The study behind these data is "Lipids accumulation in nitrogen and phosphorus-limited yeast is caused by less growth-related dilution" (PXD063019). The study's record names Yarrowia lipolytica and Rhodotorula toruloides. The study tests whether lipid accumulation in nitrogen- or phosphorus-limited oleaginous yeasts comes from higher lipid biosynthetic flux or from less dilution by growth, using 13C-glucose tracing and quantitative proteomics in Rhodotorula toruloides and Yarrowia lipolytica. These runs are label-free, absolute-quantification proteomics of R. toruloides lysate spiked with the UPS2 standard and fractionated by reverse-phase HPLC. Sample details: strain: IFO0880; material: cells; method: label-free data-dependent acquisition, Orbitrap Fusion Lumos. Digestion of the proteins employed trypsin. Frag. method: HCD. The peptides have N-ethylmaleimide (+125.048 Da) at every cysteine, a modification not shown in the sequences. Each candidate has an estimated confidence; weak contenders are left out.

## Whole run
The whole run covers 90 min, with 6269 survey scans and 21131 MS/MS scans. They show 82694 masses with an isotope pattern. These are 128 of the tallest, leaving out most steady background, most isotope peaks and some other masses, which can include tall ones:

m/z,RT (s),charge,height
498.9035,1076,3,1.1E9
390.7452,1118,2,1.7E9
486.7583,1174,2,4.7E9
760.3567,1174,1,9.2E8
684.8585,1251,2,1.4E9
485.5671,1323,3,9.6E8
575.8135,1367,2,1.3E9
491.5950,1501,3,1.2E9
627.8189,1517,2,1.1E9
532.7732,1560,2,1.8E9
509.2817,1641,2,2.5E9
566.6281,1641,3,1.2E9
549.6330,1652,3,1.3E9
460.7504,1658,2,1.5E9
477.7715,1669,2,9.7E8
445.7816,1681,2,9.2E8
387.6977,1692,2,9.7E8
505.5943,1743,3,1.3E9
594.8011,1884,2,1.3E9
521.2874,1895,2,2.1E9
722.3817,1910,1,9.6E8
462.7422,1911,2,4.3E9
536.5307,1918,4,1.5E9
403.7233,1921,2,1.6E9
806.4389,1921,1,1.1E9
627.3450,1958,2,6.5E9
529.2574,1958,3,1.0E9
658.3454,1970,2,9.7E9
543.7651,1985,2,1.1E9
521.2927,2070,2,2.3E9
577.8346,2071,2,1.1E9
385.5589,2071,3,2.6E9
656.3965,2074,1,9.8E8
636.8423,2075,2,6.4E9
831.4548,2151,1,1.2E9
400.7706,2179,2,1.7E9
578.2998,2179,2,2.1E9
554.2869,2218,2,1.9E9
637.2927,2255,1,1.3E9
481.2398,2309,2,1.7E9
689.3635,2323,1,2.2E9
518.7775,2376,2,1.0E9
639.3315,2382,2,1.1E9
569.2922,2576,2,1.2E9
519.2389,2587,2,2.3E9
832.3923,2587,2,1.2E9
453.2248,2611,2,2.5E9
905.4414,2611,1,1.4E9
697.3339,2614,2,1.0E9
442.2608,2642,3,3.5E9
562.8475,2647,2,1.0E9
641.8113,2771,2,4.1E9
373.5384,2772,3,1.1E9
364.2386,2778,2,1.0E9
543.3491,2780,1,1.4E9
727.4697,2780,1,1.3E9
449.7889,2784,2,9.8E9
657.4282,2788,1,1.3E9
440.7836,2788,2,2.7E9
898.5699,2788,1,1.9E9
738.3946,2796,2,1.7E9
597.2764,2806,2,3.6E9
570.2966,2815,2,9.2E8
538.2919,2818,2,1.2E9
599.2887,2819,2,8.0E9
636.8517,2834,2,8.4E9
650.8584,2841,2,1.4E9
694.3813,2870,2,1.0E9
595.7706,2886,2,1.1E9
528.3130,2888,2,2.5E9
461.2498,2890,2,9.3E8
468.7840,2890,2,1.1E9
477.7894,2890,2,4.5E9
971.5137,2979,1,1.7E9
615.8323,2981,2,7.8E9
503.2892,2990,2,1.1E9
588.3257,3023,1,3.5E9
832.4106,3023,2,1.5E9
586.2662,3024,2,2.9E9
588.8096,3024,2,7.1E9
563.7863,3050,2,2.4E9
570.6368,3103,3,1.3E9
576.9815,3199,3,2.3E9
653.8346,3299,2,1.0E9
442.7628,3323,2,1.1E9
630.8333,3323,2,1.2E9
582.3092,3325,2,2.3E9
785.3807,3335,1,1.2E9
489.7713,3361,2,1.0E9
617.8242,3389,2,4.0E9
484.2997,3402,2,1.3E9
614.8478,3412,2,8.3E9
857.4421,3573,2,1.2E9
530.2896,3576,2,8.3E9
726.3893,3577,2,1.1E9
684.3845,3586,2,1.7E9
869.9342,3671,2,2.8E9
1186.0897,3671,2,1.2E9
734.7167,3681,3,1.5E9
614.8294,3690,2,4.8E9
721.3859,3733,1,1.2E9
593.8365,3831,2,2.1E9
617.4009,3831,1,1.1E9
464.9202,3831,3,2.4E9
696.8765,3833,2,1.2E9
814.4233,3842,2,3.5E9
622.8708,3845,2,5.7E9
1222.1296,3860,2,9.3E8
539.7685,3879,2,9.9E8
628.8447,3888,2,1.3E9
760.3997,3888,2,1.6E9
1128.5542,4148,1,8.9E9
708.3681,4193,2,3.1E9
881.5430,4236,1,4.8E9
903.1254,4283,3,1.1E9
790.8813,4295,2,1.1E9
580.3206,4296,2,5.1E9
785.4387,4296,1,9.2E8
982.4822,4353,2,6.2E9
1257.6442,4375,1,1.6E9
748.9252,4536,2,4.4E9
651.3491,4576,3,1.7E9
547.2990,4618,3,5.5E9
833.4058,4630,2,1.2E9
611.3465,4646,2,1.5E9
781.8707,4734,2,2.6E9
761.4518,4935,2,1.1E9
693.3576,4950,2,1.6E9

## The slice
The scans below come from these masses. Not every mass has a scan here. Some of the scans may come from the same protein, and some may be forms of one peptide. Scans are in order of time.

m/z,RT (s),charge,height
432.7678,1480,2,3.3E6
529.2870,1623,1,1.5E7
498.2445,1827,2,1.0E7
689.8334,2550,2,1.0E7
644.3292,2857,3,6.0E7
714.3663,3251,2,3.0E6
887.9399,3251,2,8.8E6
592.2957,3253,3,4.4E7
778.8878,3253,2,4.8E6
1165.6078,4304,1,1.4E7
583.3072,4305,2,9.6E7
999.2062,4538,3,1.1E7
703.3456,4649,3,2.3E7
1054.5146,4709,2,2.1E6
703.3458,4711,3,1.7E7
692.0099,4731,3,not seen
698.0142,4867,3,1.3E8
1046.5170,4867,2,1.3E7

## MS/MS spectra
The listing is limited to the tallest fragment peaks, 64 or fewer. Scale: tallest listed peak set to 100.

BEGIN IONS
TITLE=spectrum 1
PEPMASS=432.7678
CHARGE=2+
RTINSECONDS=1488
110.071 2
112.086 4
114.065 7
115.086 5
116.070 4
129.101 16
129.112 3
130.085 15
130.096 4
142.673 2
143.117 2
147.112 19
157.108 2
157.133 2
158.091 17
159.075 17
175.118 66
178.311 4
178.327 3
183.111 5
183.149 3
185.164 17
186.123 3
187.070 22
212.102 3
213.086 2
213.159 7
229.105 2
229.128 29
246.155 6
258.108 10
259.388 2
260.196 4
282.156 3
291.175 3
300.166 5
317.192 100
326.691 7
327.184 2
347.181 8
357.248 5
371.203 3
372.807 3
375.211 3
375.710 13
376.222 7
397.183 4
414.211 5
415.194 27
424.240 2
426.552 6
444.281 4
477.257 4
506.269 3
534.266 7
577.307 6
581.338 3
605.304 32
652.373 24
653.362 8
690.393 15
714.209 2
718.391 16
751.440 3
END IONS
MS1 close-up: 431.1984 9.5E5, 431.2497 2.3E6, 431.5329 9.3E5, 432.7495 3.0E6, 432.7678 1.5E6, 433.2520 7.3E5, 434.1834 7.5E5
Labelled peaks: 110.071 imm H, 129.101 y1-18, 130.085 y1-17, 147.112 y1, 185.164 a2, 213.159 b2, 260.196 y2, 291.175 y5^2+, 326.691 y6^2+, 357.248 y3, 376.222 y7^2+, 444.281 y4, 581.338 y5, 652.373 y6, 751.440 y7
Suggested sequence: LVAHSPLK [99%]

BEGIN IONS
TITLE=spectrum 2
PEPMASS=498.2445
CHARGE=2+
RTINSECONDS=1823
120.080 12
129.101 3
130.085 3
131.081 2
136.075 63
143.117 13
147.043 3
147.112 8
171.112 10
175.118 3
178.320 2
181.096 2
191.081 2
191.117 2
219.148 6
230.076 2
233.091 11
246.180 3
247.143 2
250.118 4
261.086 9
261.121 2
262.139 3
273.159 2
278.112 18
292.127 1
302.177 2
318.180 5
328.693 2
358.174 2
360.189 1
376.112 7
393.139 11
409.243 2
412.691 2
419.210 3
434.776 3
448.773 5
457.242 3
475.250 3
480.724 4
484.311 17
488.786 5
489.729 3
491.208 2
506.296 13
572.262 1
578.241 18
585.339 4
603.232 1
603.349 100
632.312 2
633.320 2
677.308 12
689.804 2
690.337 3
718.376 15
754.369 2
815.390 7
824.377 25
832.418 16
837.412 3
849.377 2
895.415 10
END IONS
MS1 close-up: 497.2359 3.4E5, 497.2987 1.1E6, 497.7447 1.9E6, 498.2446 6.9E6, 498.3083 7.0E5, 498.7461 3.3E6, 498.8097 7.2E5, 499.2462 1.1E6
Labelled peaks: 129.101 y1-18, 130.085 y1-17, 136.075 imm Y, 147.112 y1, 230.076 int ND, 246.180 y2, 250.118 a2, 261.086 b2-17, 261.121 int PY, 278.112 b2, 302.177 y5^2+, 358.174 int PPY, 360.189 int PYV, 376.112 b3-17, 393.139 b3, 409.243 y3, 457.242 int PPYV, 489.729 parent-17^2+, 506.296 y4, 603.349 y5, 718.376 y6, 815.390 y7-17, 832.418 y7, 849.377 b7
Suggested sequence: YNDPPYVK [99%]
Likely also present: VAFVSNDDK [z=2] - 171.112 b2, 262.139 y2, 318.180 b3, 491.208 y4, 578.241 y5, 677.308 y6, 824.377 y7, 895.415 y8

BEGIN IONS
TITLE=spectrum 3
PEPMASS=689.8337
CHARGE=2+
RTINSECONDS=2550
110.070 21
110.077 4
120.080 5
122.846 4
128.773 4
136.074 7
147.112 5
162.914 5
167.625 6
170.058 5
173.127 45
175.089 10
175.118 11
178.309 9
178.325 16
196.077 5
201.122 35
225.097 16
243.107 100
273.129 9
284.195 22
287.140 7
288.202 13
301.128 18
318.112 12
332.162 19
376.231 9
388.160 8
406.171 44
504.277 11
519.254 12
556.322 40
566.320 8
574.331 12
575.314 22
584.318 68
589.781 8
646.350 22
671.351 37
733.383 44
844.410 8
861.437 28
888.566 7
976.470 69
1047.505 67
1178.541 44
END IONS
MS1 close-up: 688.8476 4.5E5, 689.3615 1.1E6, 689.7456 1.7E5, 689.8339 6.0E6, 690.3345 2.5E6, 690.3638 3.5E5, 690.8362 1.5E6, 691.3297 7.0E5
Labelled peaks: 173.127 a2, 175.118 y1, 201.122 b2, 288.202 y2, 318.112 int MAD, 332.162 b3, 504.277 y4, 575.314 y5, 589.781 y11^2+, 646.350 y6, 733.383 y7, 844.410 y8-17, 861.437 y8, 976.470 y9, 1047.505 y10, 1178.541 y11
Suggested sequence: SIMADQSAASELR [99%]

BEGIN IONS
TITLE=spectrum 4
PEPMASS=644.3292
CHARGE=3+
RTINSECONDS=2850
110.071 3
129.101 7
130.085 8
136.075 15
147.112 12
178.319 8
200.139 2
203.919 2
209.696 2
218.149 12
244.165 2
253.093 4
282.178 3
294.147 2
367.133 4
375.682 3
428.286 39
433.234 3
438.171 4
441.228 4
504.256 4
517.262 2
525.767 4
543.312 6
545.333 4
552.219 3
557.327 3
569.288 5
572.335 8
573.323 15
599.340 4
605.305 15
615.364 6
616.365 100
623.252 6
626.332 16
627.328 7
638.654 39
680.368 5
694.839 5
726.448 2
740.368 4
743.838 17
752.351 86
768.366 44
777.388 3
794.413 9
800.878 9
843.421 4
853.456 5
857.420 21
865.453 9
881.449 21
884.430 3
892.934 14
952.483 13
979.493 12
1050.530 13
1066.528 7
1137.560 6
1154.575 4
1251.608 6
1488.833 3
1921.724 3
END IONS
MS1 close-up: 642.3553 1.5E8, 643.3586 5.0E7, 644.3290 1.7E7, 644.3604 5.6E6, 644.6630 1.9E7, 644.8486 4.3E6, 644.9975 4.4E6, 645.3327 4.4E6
Labelled peaks: 110.071 imm H, 129.101 y1-18, 130.085 y1-17, 136.075 imm Y, 147.112 y1, 200.139 y2-18, 218.149 y2, 253.093 int HD, 282.178 int PLA, 294.147 b5-18^2+, 367.133 int NHD, 375.682 b6-18^2+, 428.286 y4, 438.171 int ANHD, 441.228 b7^2+, 504.256 b4, 525.767 y10^2+, 543.312 y5, 569.288 b10^2+, 605.305 b5, 638.654 parent-17^3+, 680.368 y6, 694.839 b12^2+, 740.368 a6, 743.838 b13-17^2+, 752.351 b13^2+, 768.366 b6, 777.388 y7-17, 794.413 y7, 800.878 b14^2+, 843.421 y15-18^2+, 853.456 a7, 857.420 b15^2+, 865.453 y8, 881.449 b7, 884.430 b16-17^2+, 892.934 b16^2+, 952.483 b8, 979.493 y9, 1050.530 y10, 1066.528 b9, 1137.560 b10, 1251.608 b11
Suggested sequence: RAFETYIANANHDPLAK [99%]

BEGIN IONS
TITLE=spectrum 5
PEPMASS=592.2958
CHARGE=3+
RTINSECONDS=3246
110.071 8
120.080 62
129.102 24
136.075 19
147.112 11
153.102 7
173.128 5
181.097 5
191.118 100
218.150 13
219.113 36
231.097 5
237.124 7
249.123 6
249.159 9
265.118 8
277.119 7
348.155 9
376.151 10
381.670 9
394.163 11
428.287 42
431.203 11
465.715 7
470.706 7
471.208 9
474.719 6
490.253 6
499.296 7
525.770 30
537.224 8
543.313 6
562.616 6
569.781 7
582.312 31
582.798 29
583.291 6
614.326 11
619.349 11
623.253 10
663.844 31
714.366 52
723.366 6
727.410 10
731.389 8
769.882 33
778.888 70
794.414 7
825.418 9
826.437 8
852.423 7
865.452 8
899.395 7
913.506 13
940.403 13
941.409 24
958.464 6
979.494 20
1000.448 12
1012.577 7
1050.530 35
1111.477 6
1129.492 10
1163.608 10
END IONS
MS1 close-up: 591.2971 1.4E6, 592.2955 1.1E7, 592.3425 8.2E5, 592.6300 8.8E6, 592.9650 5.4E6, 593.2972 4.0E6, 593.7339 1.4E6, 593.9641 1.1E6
Compared with scan 4, the neutral mass is about 156.10 Da lighter. Recurring here: that scan's y2, y4, y5, y7, y8, y9, y10 and y10^2+. Moved by the same mass: scan 4's b4 to 348.155 (b3 here).
Labelled peaks: 110.071 imm H, 120.080 imm F, 129.102 y1-18, 136.075 imm Y, 147.112 y1, 191.118 a2, 218.150 y2, 219.113 b2, 231.097 int ET, 237.124 int TY-28, 249.123 int FE-28, 265.118 int TY, 277.119 int FE, 348.155 b3, 376.151 int ETY-18, 394.163 int ETY, 428.287 y4, 490.253 y9^2+, 525.770 y10^2+, 543.313 y5, 582.312 y11^2+, 663.844 y12^2+, 714.366 y13^2+, 769.882 y14-18^2+, 778.888 y14^2+, 794.414 y7, 852.423 y15^2+, 865.452 y8, 979.494 y9, 1050.530 y10, 1163.608 y11
Suggested sequence: AFETYIANANHDPLAK [99%]

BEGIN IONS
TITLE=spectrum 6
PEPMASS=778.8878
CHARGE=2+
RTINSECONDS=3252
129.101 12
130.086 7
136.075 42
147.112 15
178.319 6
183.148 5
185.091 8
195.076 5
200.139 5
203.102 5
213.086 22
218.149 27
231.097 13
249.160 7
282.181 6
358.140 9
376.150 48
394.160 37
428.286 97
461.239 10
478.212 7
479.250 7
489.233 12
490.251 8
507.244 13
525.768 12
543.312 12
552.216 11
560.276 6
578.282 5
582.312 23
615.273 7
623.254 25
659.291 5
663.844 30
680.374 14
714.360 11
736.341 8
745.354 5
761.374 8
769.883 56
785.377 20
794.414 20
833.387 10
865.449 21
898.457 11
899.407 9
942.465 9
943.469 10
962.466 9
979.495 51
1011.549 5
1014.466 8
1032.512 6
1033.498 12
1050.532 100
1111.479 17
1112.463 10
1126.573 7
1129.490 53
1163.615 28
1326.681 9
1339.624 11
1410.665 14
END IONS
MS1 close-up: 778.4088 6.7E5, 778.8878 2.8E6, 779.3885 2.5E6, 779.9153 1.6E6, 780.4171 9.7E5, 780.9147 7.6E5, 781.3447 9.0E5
Against scan 5, the neutral mass is about 218.10 Da lighter. The two peak together, so the shorter may have broken off the longer in the ion source. The peaks in common include that scan's y9, y9^2+, y10, y10^2+, y11, y11^2+, y12^2+ and y13^2+.
Labelled peaks: 129.101 y1-18, 130.086 y1-17, 136.075 imm Y, 147.112 y1, 200.139 y2-18, 203.102 a2, 213.086 b2-18, 218.149 y2, 231.097 b2, 282.181 int PLA, 376.150 b3-18, 394.160 b3, 428.286 y4, 479.250 a4, 489.233 b4-18, 490.251 y9^2+, 507.244 b4, 525.768 y10^2+, 543.312 y5, 560.276 b5-18, 578.282 b5, 582.312 y11^2+, 663.844 y12^2+, 680.374 y6, 714.360 y13^2+, 745.354 b7-18, 769.883 parent-18^2+, 794.414 y7, 865.449 y8, 962.466 y9-17, 979.495 y9, 1014.466 b9, 1032.512 y10-18, 1033.498 y10-17, 1050.532 y10, 1111.479 b10-18, 1112.463 b10-17, 1129.490 b10, 1163.615 y11, 1326.681 y12, 1339.624 b12, 1410.665 b13
Suggested sequence: ETYIANANHDPLAK [99%]

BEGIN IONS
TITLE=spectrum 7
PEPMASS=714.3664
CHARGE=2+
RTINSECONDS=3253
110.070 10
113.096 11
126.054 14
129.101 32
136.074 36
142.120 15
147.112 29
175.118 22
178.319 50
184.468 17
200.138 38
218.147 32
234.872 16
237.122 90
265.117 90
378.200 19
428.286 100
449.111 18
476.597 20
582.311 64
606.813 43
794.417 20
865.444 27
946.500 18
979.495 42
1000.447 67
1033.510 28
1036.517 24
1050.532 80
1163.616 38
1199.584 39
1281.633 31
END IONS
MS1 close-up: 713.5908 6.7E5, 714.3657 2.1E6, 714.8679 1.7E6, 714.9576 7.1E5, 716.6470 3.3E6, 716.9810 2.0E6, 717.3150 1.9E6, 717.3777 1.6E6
Compared with scan 6, this peptide measures about 129.04 Da lighter. The two peak together, so the shorter may have broken off the longer in the ion source. Shared peaks include that scan's y2, y4, y7, y8, y9, y10, y11 and y11^2+. Shifted by that mass: scan 6's b3 to 265.117 (b2 here), b4 to 378.200 (b3 here), b10 to 1000.447 (b9 here), b13 to 1281.633 (b12 here).
Labelled peaks: 110.070 imm H, 129.101 y1-18, 136.074 imm Y, 147.112 y1, 200.138 y2-18, 218.147 y2, 237.122 a2, 265.117 b2, 378.200 b3, 428.286 y4, 582.311 y11^2+, 794.417 y7, 865.444 y8, 979.495 y9, 1000.447 b9, 1033.510 y10-17, 1050.532 y10, 1163.616 y11, 1281.633 b12
Suggested sequence: TYIANANHDPLAK [99%]

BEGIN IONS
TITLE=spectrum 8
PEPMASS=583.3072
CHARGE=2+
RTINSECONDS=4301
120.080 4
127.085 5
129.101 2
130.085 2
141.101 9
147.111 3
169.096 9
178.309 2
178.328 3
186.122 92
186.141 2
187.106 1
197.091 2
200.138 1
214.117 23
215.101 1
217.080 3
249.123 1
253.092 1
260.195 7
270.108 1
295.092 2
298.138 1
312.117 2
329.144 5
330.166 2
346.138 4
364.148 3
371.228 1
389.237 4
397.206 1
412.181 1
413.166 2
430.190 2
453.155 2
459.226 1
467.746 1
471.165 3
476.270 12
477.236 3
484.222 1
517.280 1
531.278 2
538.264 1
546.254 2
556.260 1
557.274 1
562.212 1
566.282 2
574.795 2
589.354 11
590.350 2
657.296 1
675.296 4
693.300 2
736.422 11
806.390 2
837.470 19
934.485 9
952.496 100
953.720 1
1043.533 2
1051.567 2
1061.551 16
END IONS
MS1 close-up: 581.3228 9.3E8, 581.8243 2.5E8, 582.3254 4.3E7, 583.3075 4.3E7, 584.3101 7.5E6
Labelled peaks: 120.080 imm F, 129.101 y1-18, 130.085 y1-17, 147.111 y1, 186.122 a2, 187.106 int VD-28, 197.091 b2-17, 214.117 b2, 215.101 int VD, 217.080 int DT, 249.123 int TF, 260.195 y2, 312.117 b3-17, 329.144 b3, 330.166 int LSE, 346.138 int DTF-18, 364.148 int DTF, 371.228 y3-18, 389.237 y3, 412.181 b4-18, 413.166 b4-17, 430.190 b4, 467.746 y8-18^2+, 476.270 y4, 477.236 int DTFL, 517.280 y9-18^2+, 574.795 parent-17^2+, 589.354 y5, 736.422 y6, 837.470 y7, 934.485 y8-18, 952.496 y8, 1051.567 y9
Suggested sequence: NVDTFLSELK [99%]

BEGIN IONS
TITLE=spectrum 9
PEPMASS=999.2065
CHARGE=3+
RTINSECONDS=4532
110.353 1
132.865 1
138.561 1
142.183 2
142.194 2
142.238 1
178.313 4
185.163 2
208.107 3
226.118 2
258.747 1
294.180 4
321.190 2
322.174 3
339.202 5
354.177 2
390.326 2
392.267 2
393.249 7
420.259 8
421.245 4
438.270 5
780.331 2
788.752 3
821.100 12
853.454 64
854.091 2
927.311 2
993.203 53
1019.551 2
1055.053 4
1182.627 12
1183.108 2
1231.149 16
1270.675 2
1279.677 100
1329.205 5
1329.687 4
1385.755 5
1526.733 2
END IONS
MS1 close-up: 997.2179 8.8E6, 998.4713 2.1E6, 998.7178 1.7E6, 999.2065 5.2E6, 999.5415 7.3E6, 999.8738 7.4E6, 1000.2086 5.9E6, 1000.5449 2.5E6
Labelled peaks: 208.107 b2-18, 226.118 b2, 294.180 int VPP, 321.190 b3-18, 322.174 b3-17, 339.202 b3, 420.259 b4-18, 421.245 b4-17, 438.270 b4, 993.203 parent-18^3+, 1019.551 y21^2+, 1055.053 y22^2+, 1182.627 y25^2+, 1231.149 y26^2+, 1270.675 y27-18^2+, 1279.677 y27^2+, 1329.205 y28^2+, 1385.755 y29^2+
Suggested sequence: QPIVPPPSAASPALGGLSASAASWRPVSAPR [60%]

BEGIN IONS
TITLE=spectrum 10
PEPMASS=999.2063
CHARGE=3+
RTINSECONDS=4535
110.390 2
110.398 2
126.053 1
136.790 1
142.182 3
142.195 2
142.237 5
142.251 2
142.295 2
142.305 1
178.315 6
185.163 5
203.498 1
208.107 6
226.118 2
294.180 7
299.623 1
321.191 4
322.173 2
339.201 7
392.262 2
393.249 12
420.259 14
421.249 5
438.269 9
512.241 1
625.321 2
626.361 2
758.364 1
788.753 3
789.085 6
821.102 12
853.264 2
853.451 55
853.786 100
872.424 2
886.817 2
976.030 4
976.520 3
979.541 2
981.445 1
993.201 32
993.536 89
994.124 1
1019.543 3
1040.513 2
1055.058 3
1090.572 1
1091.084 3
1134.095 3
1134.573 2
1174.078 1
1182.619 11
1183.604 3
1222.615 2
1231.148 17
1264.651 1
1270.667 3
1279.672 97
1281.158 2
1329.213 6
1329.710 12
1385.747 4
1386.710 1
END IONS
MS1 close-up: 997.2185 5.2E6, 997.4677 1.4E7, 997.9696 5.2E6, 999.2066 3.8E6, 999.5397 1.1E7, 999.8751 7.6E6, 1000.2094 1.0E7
Labelled peaks: 208.107 b2-18, 226.118 b2, 294.180 int VPP, 321.191 b3-18, 322.173 b3-17, 339.201 b3, 420.259 b4-18, 438.269 b4, 626.361 y6, 976.030 y20^2+, 993.201 parent-18^3+, 993.536 parent-17^3+, 1019.543 y21^2+, 1055.058 y22^2+, 1090.572 y23^2+, 1134.095 y24^2+, 1182.619 y25^2+, 1231.148 y26^2+, 1270.667 y27-18^2+, 1279.672 y27^2+, 1329.213 y28^2+, 1329.710 y28^2+ M+1, 1385.747 y29^2+
Suggested sequence: QPIVPPPSAASPALGGLSASAASWRPVSAPR [90%]

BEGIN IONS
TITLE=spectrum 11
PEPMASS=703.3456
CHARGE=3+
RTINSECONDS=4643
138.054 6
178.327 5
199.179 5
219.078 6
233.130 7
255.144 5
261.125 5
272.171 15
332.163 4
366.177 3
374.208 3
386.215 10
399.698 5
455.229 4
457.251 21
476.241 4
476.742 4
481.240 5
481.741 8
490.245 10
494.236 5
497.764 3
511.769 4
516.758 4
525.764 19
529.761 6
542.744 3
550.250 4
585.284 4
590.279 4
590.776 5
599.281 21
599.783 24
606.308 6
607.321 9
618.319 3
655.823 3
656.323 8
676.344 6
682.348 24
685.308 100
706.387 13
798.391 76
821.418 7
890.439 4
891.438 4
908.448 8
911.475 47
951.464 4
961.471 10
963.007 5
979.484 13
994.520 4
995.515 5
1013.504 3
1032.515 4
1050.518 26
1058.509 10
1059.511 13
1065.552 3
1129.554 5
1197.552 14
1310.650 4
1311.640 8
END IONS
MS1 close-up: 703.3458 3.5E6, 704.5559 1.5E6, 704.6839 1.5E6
Labelled peaks: 219.078 int AM[Oxidation], 233.130 int M[Oxidation]L-28, 255.144 y2-17, 261.125 int M[Oxidation]L, 272.171 y2, 332.163 int AM[Oxidation]L, 366.177 b3, 374.208 int M[Oxidation]LI, 386.215 y3, 399.698 y6^2+, 455.229 int LIC, 457.251 y4, 481.240 b9-18^2+, 490.245 b9^2+, 494.236 b4, 516.758 b10-18^2+, 525.764 b10^2+, 529.761 y8^2+, 590.279 b11-18^2+, 590.776 b11-18^2+ M+1, 599.281 b11^2+, 599.783 b11^2+ M+1, 607.321 b5, 655.823 b12^2+, 685.308 y5, 706.387 b6, 798.391 y6, 821.418 b7, 890.439 b8-18, 891.438 b8-18 M+1, 908.448 b8, 911.475 y7, 961.471 b9-18, 979.484 b9, 1032.515 b10-18, 1050.518 b10, 1058.509 y8, 1059.511 y8 M+1, 1065.552 y9-64, 1129.554 y9, 1197.552 b11, 1310.650 b12
Suggested sequence: LDHQLVDSAAM[Oxidation]LICANPR [99%]

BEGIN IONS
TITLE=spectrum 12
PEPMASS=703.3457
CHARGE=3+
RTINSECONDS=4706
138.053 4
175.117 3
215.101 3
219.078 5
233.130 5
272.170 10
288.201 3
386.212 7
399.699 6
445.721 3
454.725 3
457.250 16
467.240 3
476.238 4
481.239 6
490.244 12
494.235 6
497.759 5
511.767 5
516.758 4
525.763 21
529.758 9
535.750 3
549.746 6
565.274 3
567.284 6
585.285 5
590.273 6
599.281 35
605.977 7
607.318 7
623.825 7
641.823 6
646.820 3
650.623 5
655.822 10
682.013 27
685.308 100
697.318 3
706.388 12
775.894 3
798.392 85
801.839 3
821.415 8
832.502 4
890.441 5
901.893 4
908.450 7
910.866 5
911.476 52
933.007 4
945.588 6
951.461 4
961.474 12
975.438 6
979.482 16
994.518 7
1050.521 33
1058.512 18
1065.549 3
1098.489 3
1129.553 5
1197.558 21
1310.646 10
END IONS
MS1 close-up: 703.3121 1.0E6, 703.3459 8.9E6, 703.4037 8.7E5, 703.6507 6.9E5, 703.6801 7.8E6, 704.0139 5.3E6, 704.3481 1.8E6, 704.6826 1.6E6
The same precursor as scan 11. Shared peaks include scan 11's y4, y5, y6, y6^2+, y7, y8, y8^2+ and y9.
Labelled peaks: 175.117 y1, 215.101 int VD, 219.078 int AM[Oxidation], 272.170 y2, 386.212 y3, 399.699 y6^2+, 445.721 b8-18^2+, 454.725 b8^2+, 457.250 y4, 481.239 b9-18^2+, 490.244 b9^2+, 494.235 b4, 497.759 y8-64^2+, 516.758 b10-18^2+, 525.763 b10^2+, 529.758 y8^2+, 565.274 y9^2+, 590.273 b11-18^2+, 599.281 b11^2+, 607.318 b5, 646.820 b12-18^2+, 655.822 b12^2+, 682.013 parent-64^3+, 685.308 y5, 706.388 b6, 798.392 y6, 821.415 b7, 890.441 b8-18, 908.450 b8, 911.476 y7, 961.474 b9-18, 979.482 b9, 994.518 y8-64, 1050.521 b10, 1058.512 y8, 1065.549 y9-64, 1129.553 y9, 1197.558 b11, 1310.646 b12
Suggested sequence: LDHQLVDSAAM[Oxidation]LICANPR [99%]

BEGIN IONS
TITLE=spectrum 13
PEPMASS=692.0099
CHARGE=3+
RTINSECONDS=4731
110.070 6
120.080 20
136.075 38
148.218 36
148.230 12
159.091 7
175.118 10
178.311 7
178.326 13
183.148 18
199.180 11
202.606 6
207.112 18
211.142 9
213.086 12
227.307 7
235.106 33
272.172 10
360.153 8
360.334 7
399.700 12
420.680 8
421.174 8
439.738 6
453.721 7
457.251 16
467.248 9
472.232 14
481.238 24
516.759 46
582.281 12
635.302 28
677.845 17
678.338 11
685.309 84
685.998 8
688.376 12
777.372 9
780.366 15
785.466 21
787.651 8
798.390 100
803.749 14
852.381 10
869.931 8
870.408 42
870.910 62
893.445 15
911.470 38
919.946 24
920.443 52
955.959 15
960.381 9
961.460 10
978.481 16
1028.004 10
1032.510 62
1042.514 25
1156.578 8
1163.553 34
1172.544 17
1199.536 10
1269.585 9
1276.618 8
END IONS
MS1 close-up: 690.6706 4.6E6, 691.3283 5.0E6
Against scan 11, this peptide measures about 34.01 Da lighter. Recurring here: that scan's y2, y4, y5, y6, y6^2+ and y7. Shifted by that mass, divided by the ion's charge: that scan's b11 to 1163.553, b11^2+ to 582.281, b12 to 1276.618.
Labelled peaks: 110.070 imm H, 175.118 y1, 272.172 y2, 399.700 y6^2+, 457.251 y4, 472.232 b9-18^2+, 481.238 b9^2+, 516.759 b10^2+, 582.281 b11^2+, 685.309 y5, 685.998 parent-18^3+, 688.376 b6, 798.390 y6, 911.470 y7, 961.460 b9, 1032.510 b10, 1042.514 y8, 1163.553 b11, 1276.618 b12
Suggested sequence: LD[Dehydrated]HQLVDSAAMLICANPR [70%]; or LDHQLVD[Dehydrated]SAAMLICANPR [5%]

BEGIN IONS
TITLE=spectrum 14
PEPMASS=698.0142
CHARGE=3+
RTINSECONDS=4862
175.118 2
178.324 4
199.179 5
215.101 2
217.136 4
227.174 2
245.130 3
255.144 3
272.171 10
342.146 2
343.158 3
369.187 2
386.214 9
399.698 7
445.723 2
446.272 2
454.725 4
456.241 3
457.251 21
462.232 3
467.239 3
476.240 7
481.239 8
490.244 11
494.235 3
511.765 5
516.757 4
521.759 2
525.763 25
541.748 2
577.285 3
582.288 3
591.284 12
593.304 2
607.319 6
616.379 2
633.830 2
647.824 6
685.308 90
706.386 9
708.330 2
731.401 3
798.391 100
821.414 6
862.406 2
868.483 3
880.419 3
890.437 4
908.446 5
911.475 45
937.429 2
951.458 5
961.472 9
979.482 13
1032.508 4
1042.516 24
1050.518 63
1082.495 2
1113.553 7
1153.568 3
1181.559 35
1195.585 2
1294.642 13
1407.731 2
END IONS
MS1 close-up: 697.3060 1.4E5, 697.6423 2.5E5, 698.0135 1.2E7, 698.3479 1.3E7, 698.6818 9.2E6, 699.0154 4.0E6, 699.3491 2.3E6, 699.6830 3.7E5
Relative to scan 11, this peptide measures about 15.99 Da lighter. Recurring here: scan 11's b10^2+, y2, y3, y4, y5, y6, y6^2+ and y7. Shifted by that mass, divided by the ion's charge: scan 11's b11 to 1181.559, b11^2+ to 591.284, b12 to 1294.642, b12^2+ to 647.824, y8 to 1042.516.
Labelled peaks: 175.118 y1, 199.179 int LI-28, 215.101 int VD, 217.136 int ML-28, 227.174 int LI, 245.130 int ML, 255.144 y2-17, 272.171 y2, 342.146 int IC, 343.158 y5^2+, 369.187 y3-17, 386.214 y3, 399.698 y6^2+, 445.723 b8-18^2+, 454.725 b8^2+, 456.241 y7^2+, 457.251 y4, 481.239 b9-18^2+, 490.244 b9^2+, 494.235 b4, 516.757 b10-18^2+, 521.759 y8^2+, 525.763 b10^2+, 591.284 b11^2+, 607.319 b5, 647.824 b12^2+, 685.308 y5, 706.386 b6, 798.391 y6, 821.414 b7, 890.437 b8-18, 908.446 b8, 911.475 y7, 961.472 b9-18, 979.482 b9, 1032.508 b10-18, 1042.516 y8, 1050.518 b10, 1113.553 y9, 1153.568 a11, 1181.559 b11, 1294.642 b12, 1407.731 b13
Suggested sequence: LDHQLVDSAAMLICANPR [99%]

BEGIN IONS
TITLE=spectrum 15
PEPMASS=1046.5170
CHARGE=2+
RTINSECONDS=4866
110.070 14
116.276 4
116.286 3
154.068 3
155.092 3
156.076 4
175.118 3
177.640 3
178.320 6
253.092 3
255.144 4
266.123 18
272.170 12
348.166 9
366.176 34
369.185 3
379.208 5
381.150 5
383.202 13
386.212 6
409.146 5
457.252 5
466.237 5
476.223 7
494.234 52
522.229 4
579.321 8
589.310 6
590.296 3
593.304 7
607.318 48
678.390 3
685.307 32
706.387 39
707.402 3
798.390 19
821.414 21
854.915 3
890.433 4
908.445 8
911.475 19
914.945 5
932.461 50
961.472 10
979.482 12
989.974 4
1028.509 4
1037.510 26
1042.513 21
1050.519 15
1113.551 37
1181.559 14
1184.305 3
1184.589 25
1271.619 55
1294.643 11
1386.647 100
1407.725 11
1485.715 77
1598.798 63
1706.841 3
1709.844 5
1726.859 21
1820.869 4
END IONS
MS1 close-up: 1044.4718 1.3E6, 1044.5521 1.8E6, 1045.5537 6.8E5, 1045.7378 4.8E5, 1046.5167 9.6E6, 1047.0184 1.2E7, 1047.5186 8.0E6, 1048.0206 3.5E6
Same neutral mass as scan 14, at another charge and at about the same time. The peaks in common include scan 14's y2, y3, y4, y5, y6, y7, y8 and y9.
Labelled peaks: 110.070 imm H, 175.118 y1, 253.092 int DH, 255.144 y2-17, 266.123 int HQ, 272.170 y2, 348.166 b3-18, 366.176 b3, 369.185 y3-17, 379.208 int HQL, 381.150 int DHQ, 386.212 y3, 457.252 y4, 466.237 a4, 476.223 b4-18, 494.234 b4, 579.321 a5, 589.310 b5-18, 590.296 b5-17, 607.318 b5, 678.390 a6, 685.307 y5, 706.387 b6, 798.390 y6, 821.414 b7, 890.433 b8-18, 908.445 b8, 911.475 y7, 932.461 y16^2+, 961.472 b9-18, 979.482 b9, 989.974 y17^2+, 1037.510 parent-18^2+, 1042.513 y8, 1050.519 b10, 1113.551 y9, 1181.559 b11, 1184.589 y10, 1271.619 y11, 1294.643 b12, 1386.647 y12, 1407.725 b13, 1485.715 y13, 1598.798 y14, 1709.844 y15-17, 1726.859 y15, 1820.869 b16
Suggested sequence: LDHQLVDSAAMLICANPR [99%]

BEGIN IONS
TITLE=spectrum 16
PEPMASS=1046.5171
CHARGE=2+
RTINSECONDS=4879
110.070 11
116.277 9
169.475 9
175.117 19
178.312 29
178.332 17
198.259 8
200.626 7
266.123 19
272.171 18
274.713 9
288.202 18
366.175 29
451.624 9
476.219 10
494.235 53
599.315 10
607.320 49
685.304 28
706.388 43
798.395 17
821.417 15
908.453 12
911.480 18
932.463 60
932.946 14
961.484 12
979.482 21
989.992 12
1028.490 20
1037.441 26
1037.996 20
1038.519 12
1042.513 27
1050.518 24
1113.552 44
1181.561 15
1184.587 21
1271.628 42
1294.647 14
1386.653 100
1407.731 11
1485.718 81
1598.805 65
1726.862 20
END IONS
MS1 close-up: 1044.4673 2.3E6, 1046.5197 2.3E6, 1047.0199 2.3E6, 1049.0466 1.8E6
Same precursor as scan 15 and at about the same time. The peaks in common include that scan's y9, y10, y11, y12, y13, y14, y15 and y16^2+.
Labelled peaks: 110.070 imm H, 175.117 y1, 266.123 int HQ, 272.171 y2, 366.175 b3, 476.219 b4-18, 494.235 b4, 607.320 b5, 685.304 y5, 706.388 b6, 798.395 y6, 821.417 b7, 908.453 b8, 911.480 y7, 932.463 y16^2+, 961.484 b9-18, 979.482 b9, 1037.996 parent-17^2+, 1042.513 y8, 1050.518 b10, 1113.552 y9, 1181.561 b11, 1184.587 y10, 1271.628 y11, 1294.647 b12, 1386.653 y12, 1407.731 b13, 1485.718 y13, 1598.805 y14, 1726.862 y15
Suggested sequence: LDHQLVDSAAMLICANPR [99%]

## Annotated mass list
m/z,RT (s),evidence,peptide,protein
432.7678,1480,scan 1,LVAHSPLK,3-isopropylmalate dehydrogenase (A0A0K3CAD4)
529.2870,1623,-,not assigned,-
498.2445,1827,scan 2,YNDPPYVK,AP complex subunit beta (A0A0K3CP35)
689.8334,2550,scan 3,SIMADQSAASELR,BY PROTMAP: gi|472581895|gb|EMS19603.1| BTB domain and ankyrin repeat containing protein [Rhodosporidium toruloides NP11] gi|647394941|emb|CDR36176.1| RHTO0S01e15918g1_1 [Rhodosporidium toruloides] (A0A0K3C7R2)
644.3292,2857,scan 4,RAFETYIANANHDPLAK,BY PROTMAP: gi|472588666|gb|EMS26138.1| alkaline phosphatase D [Rhodosporidium toruloides NP11] gi|647396455|emb|CDR38676.1| RHTO0S03e12024g1_1 [Rhodosporidium toruloides] (A0A0K3CNZ7)
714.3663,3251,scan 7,TYIANANHDPLAK,BY PROTMAP: gi|472588666|gb|EMS26138.1| alkaline phosphatase D [Rhodosporidium toruloides NP11] gi|647396455|emb|CDR38676.1| RHTO0S03e12024g1_1 [Rhodosporidium toruloides] (A0A0K3CNZ7)
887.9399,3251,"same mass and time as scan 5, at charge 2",AFETYIANANHDPLAK,BY PROTMAP: gi|472588666|gb|EMS26138.1| alkaline phosphatase D [Rhodosporidium toruloides NP11] gi|647396455|emb|CDR38676.1| RHTO0S03e12024g1_1 [Rhodosporidium toruloides] (A0A0K3CNZ7)
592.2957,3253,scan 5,AFETYIANANHDPLAK,BY PROTMAP: gi|472588666|gb|EMS26138.1| alkaline phosphatase D [Rhodosporidium toruloides NP11] gi|647396455|emb|CDR38676.1| RHTO0S03e12024g1_1 [Rhodosporidium toruloides] (A0A0K3CNZ7)
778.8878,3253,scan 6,ETYIANANHDPLAK,BY PROTMAP: gi|472588666|gb|EMS26138.1| alkaline phosphatase D [Rhodosporidium toruloides NP11] gi|647396455|emb|CDR38676.1| RHTO0S03e12024g1_1 [Rhodosporidium toruloides] (A0A0K3CNZ7)
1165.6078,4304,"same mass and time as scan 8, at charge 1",NVDTFLSELK,AP complex subunit beta (A0A0K3CP35)
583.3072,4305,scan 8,NVDTFLSELK,AP complex subunit beta (A0A0K3CP35)
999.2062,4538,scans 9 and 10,QPIVPPPSAASPALGGLSASAASWRPVSAPR,BY PROTMAP: gi|472581895|gb|EMS19603.1| BTB domain and ankyrin repeat containing protein [Rhodosporidium toruloides NP11] gi|647394941|emb|CDR36176.1| RHTO0S01e15918g1_1 [Rhodosporidium toruloides] (A0A0K3C7R2)
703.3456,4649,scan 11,LDHQLVDSAAM[Oxidation]LICANPR,3-isopropylmalate dehydrogenase (A0A0K3CAD4)
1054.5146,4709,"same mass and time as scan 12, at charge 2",LDHQLVDSAAM[Oxidation]LICANPR,3-isopropylmalate dehydrogenase (A0A0K3CAD4)
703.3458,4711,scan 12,LDHQLVDSAAM[Oxidation]LICANPR,3-isopropylmalate dehydrogenase (A0A0K3CAD4)
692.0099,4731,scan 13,LD[Dehydrated]HQLVDSAAMLICANPR (uncertain),"3-isopropylmalate dehydrogenase (A0A0K3CAD4), if the peptide is right"
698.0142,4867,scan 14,LDHQLVDSAAMLICANPR,3-isopropylmalate dehydrogenase (A0A0K3CAD4)
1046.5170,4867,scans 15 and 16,LDHQLVDSAAMLICANPR,3-isopropylmalate dehydrogenase (A0A0K3CAD4)

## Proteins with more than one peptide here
- Scans 1, 11, 12, 14, 15 and 16: 2 peptides of 3-isopropylmalate dehydrogenase (FGENESH: predicted gene_5.120, A0A0K3CAD4). These scans cover residues 114-121 and 223-240 of its 378 residues. Scan 13 may belong here too.
- Scans 2 and 8: 2 peptides of AP complex subunit beta (FGENESH: predicted gene_13.143, A0A0K3CP35). These scans cover residues 327-334 and 349-358 of its 709 residues.
- Scans 3 and 10: 2 peptides of BY PROTMAP: gi|472581895|gb|EMS19603.1| BTB domain and ankyrin repeat containing protein [Rhodosporidium toruloides NP11] gi|647394941|emb|CDR36176.1| RHTO0S01e15918g1_1 [Rhodosporidium toruloides] (FGENESH: predicted gene_1.729, A0A0K3C7R2). These scans cover residues 1172-1184 and 1191-1221 of its 1501 residues. Scan 9 may belong here too.
- Scans 4, 5, 6 and 7: 4 peptides of BY PROTMAP: gi|472588666|gb|EMS26138.1| alkaline phosphatase D [Rhodosporidium toruloides NP11] gi|647396455|emb|CDR38676.1| RHTO0S03e12024g1_1 [Rhodosporidium toruloides] (FGENESH: predicted gene_17.48, A0A0K3CNZ7). These scans cover residues 474-490 of its 726 residues.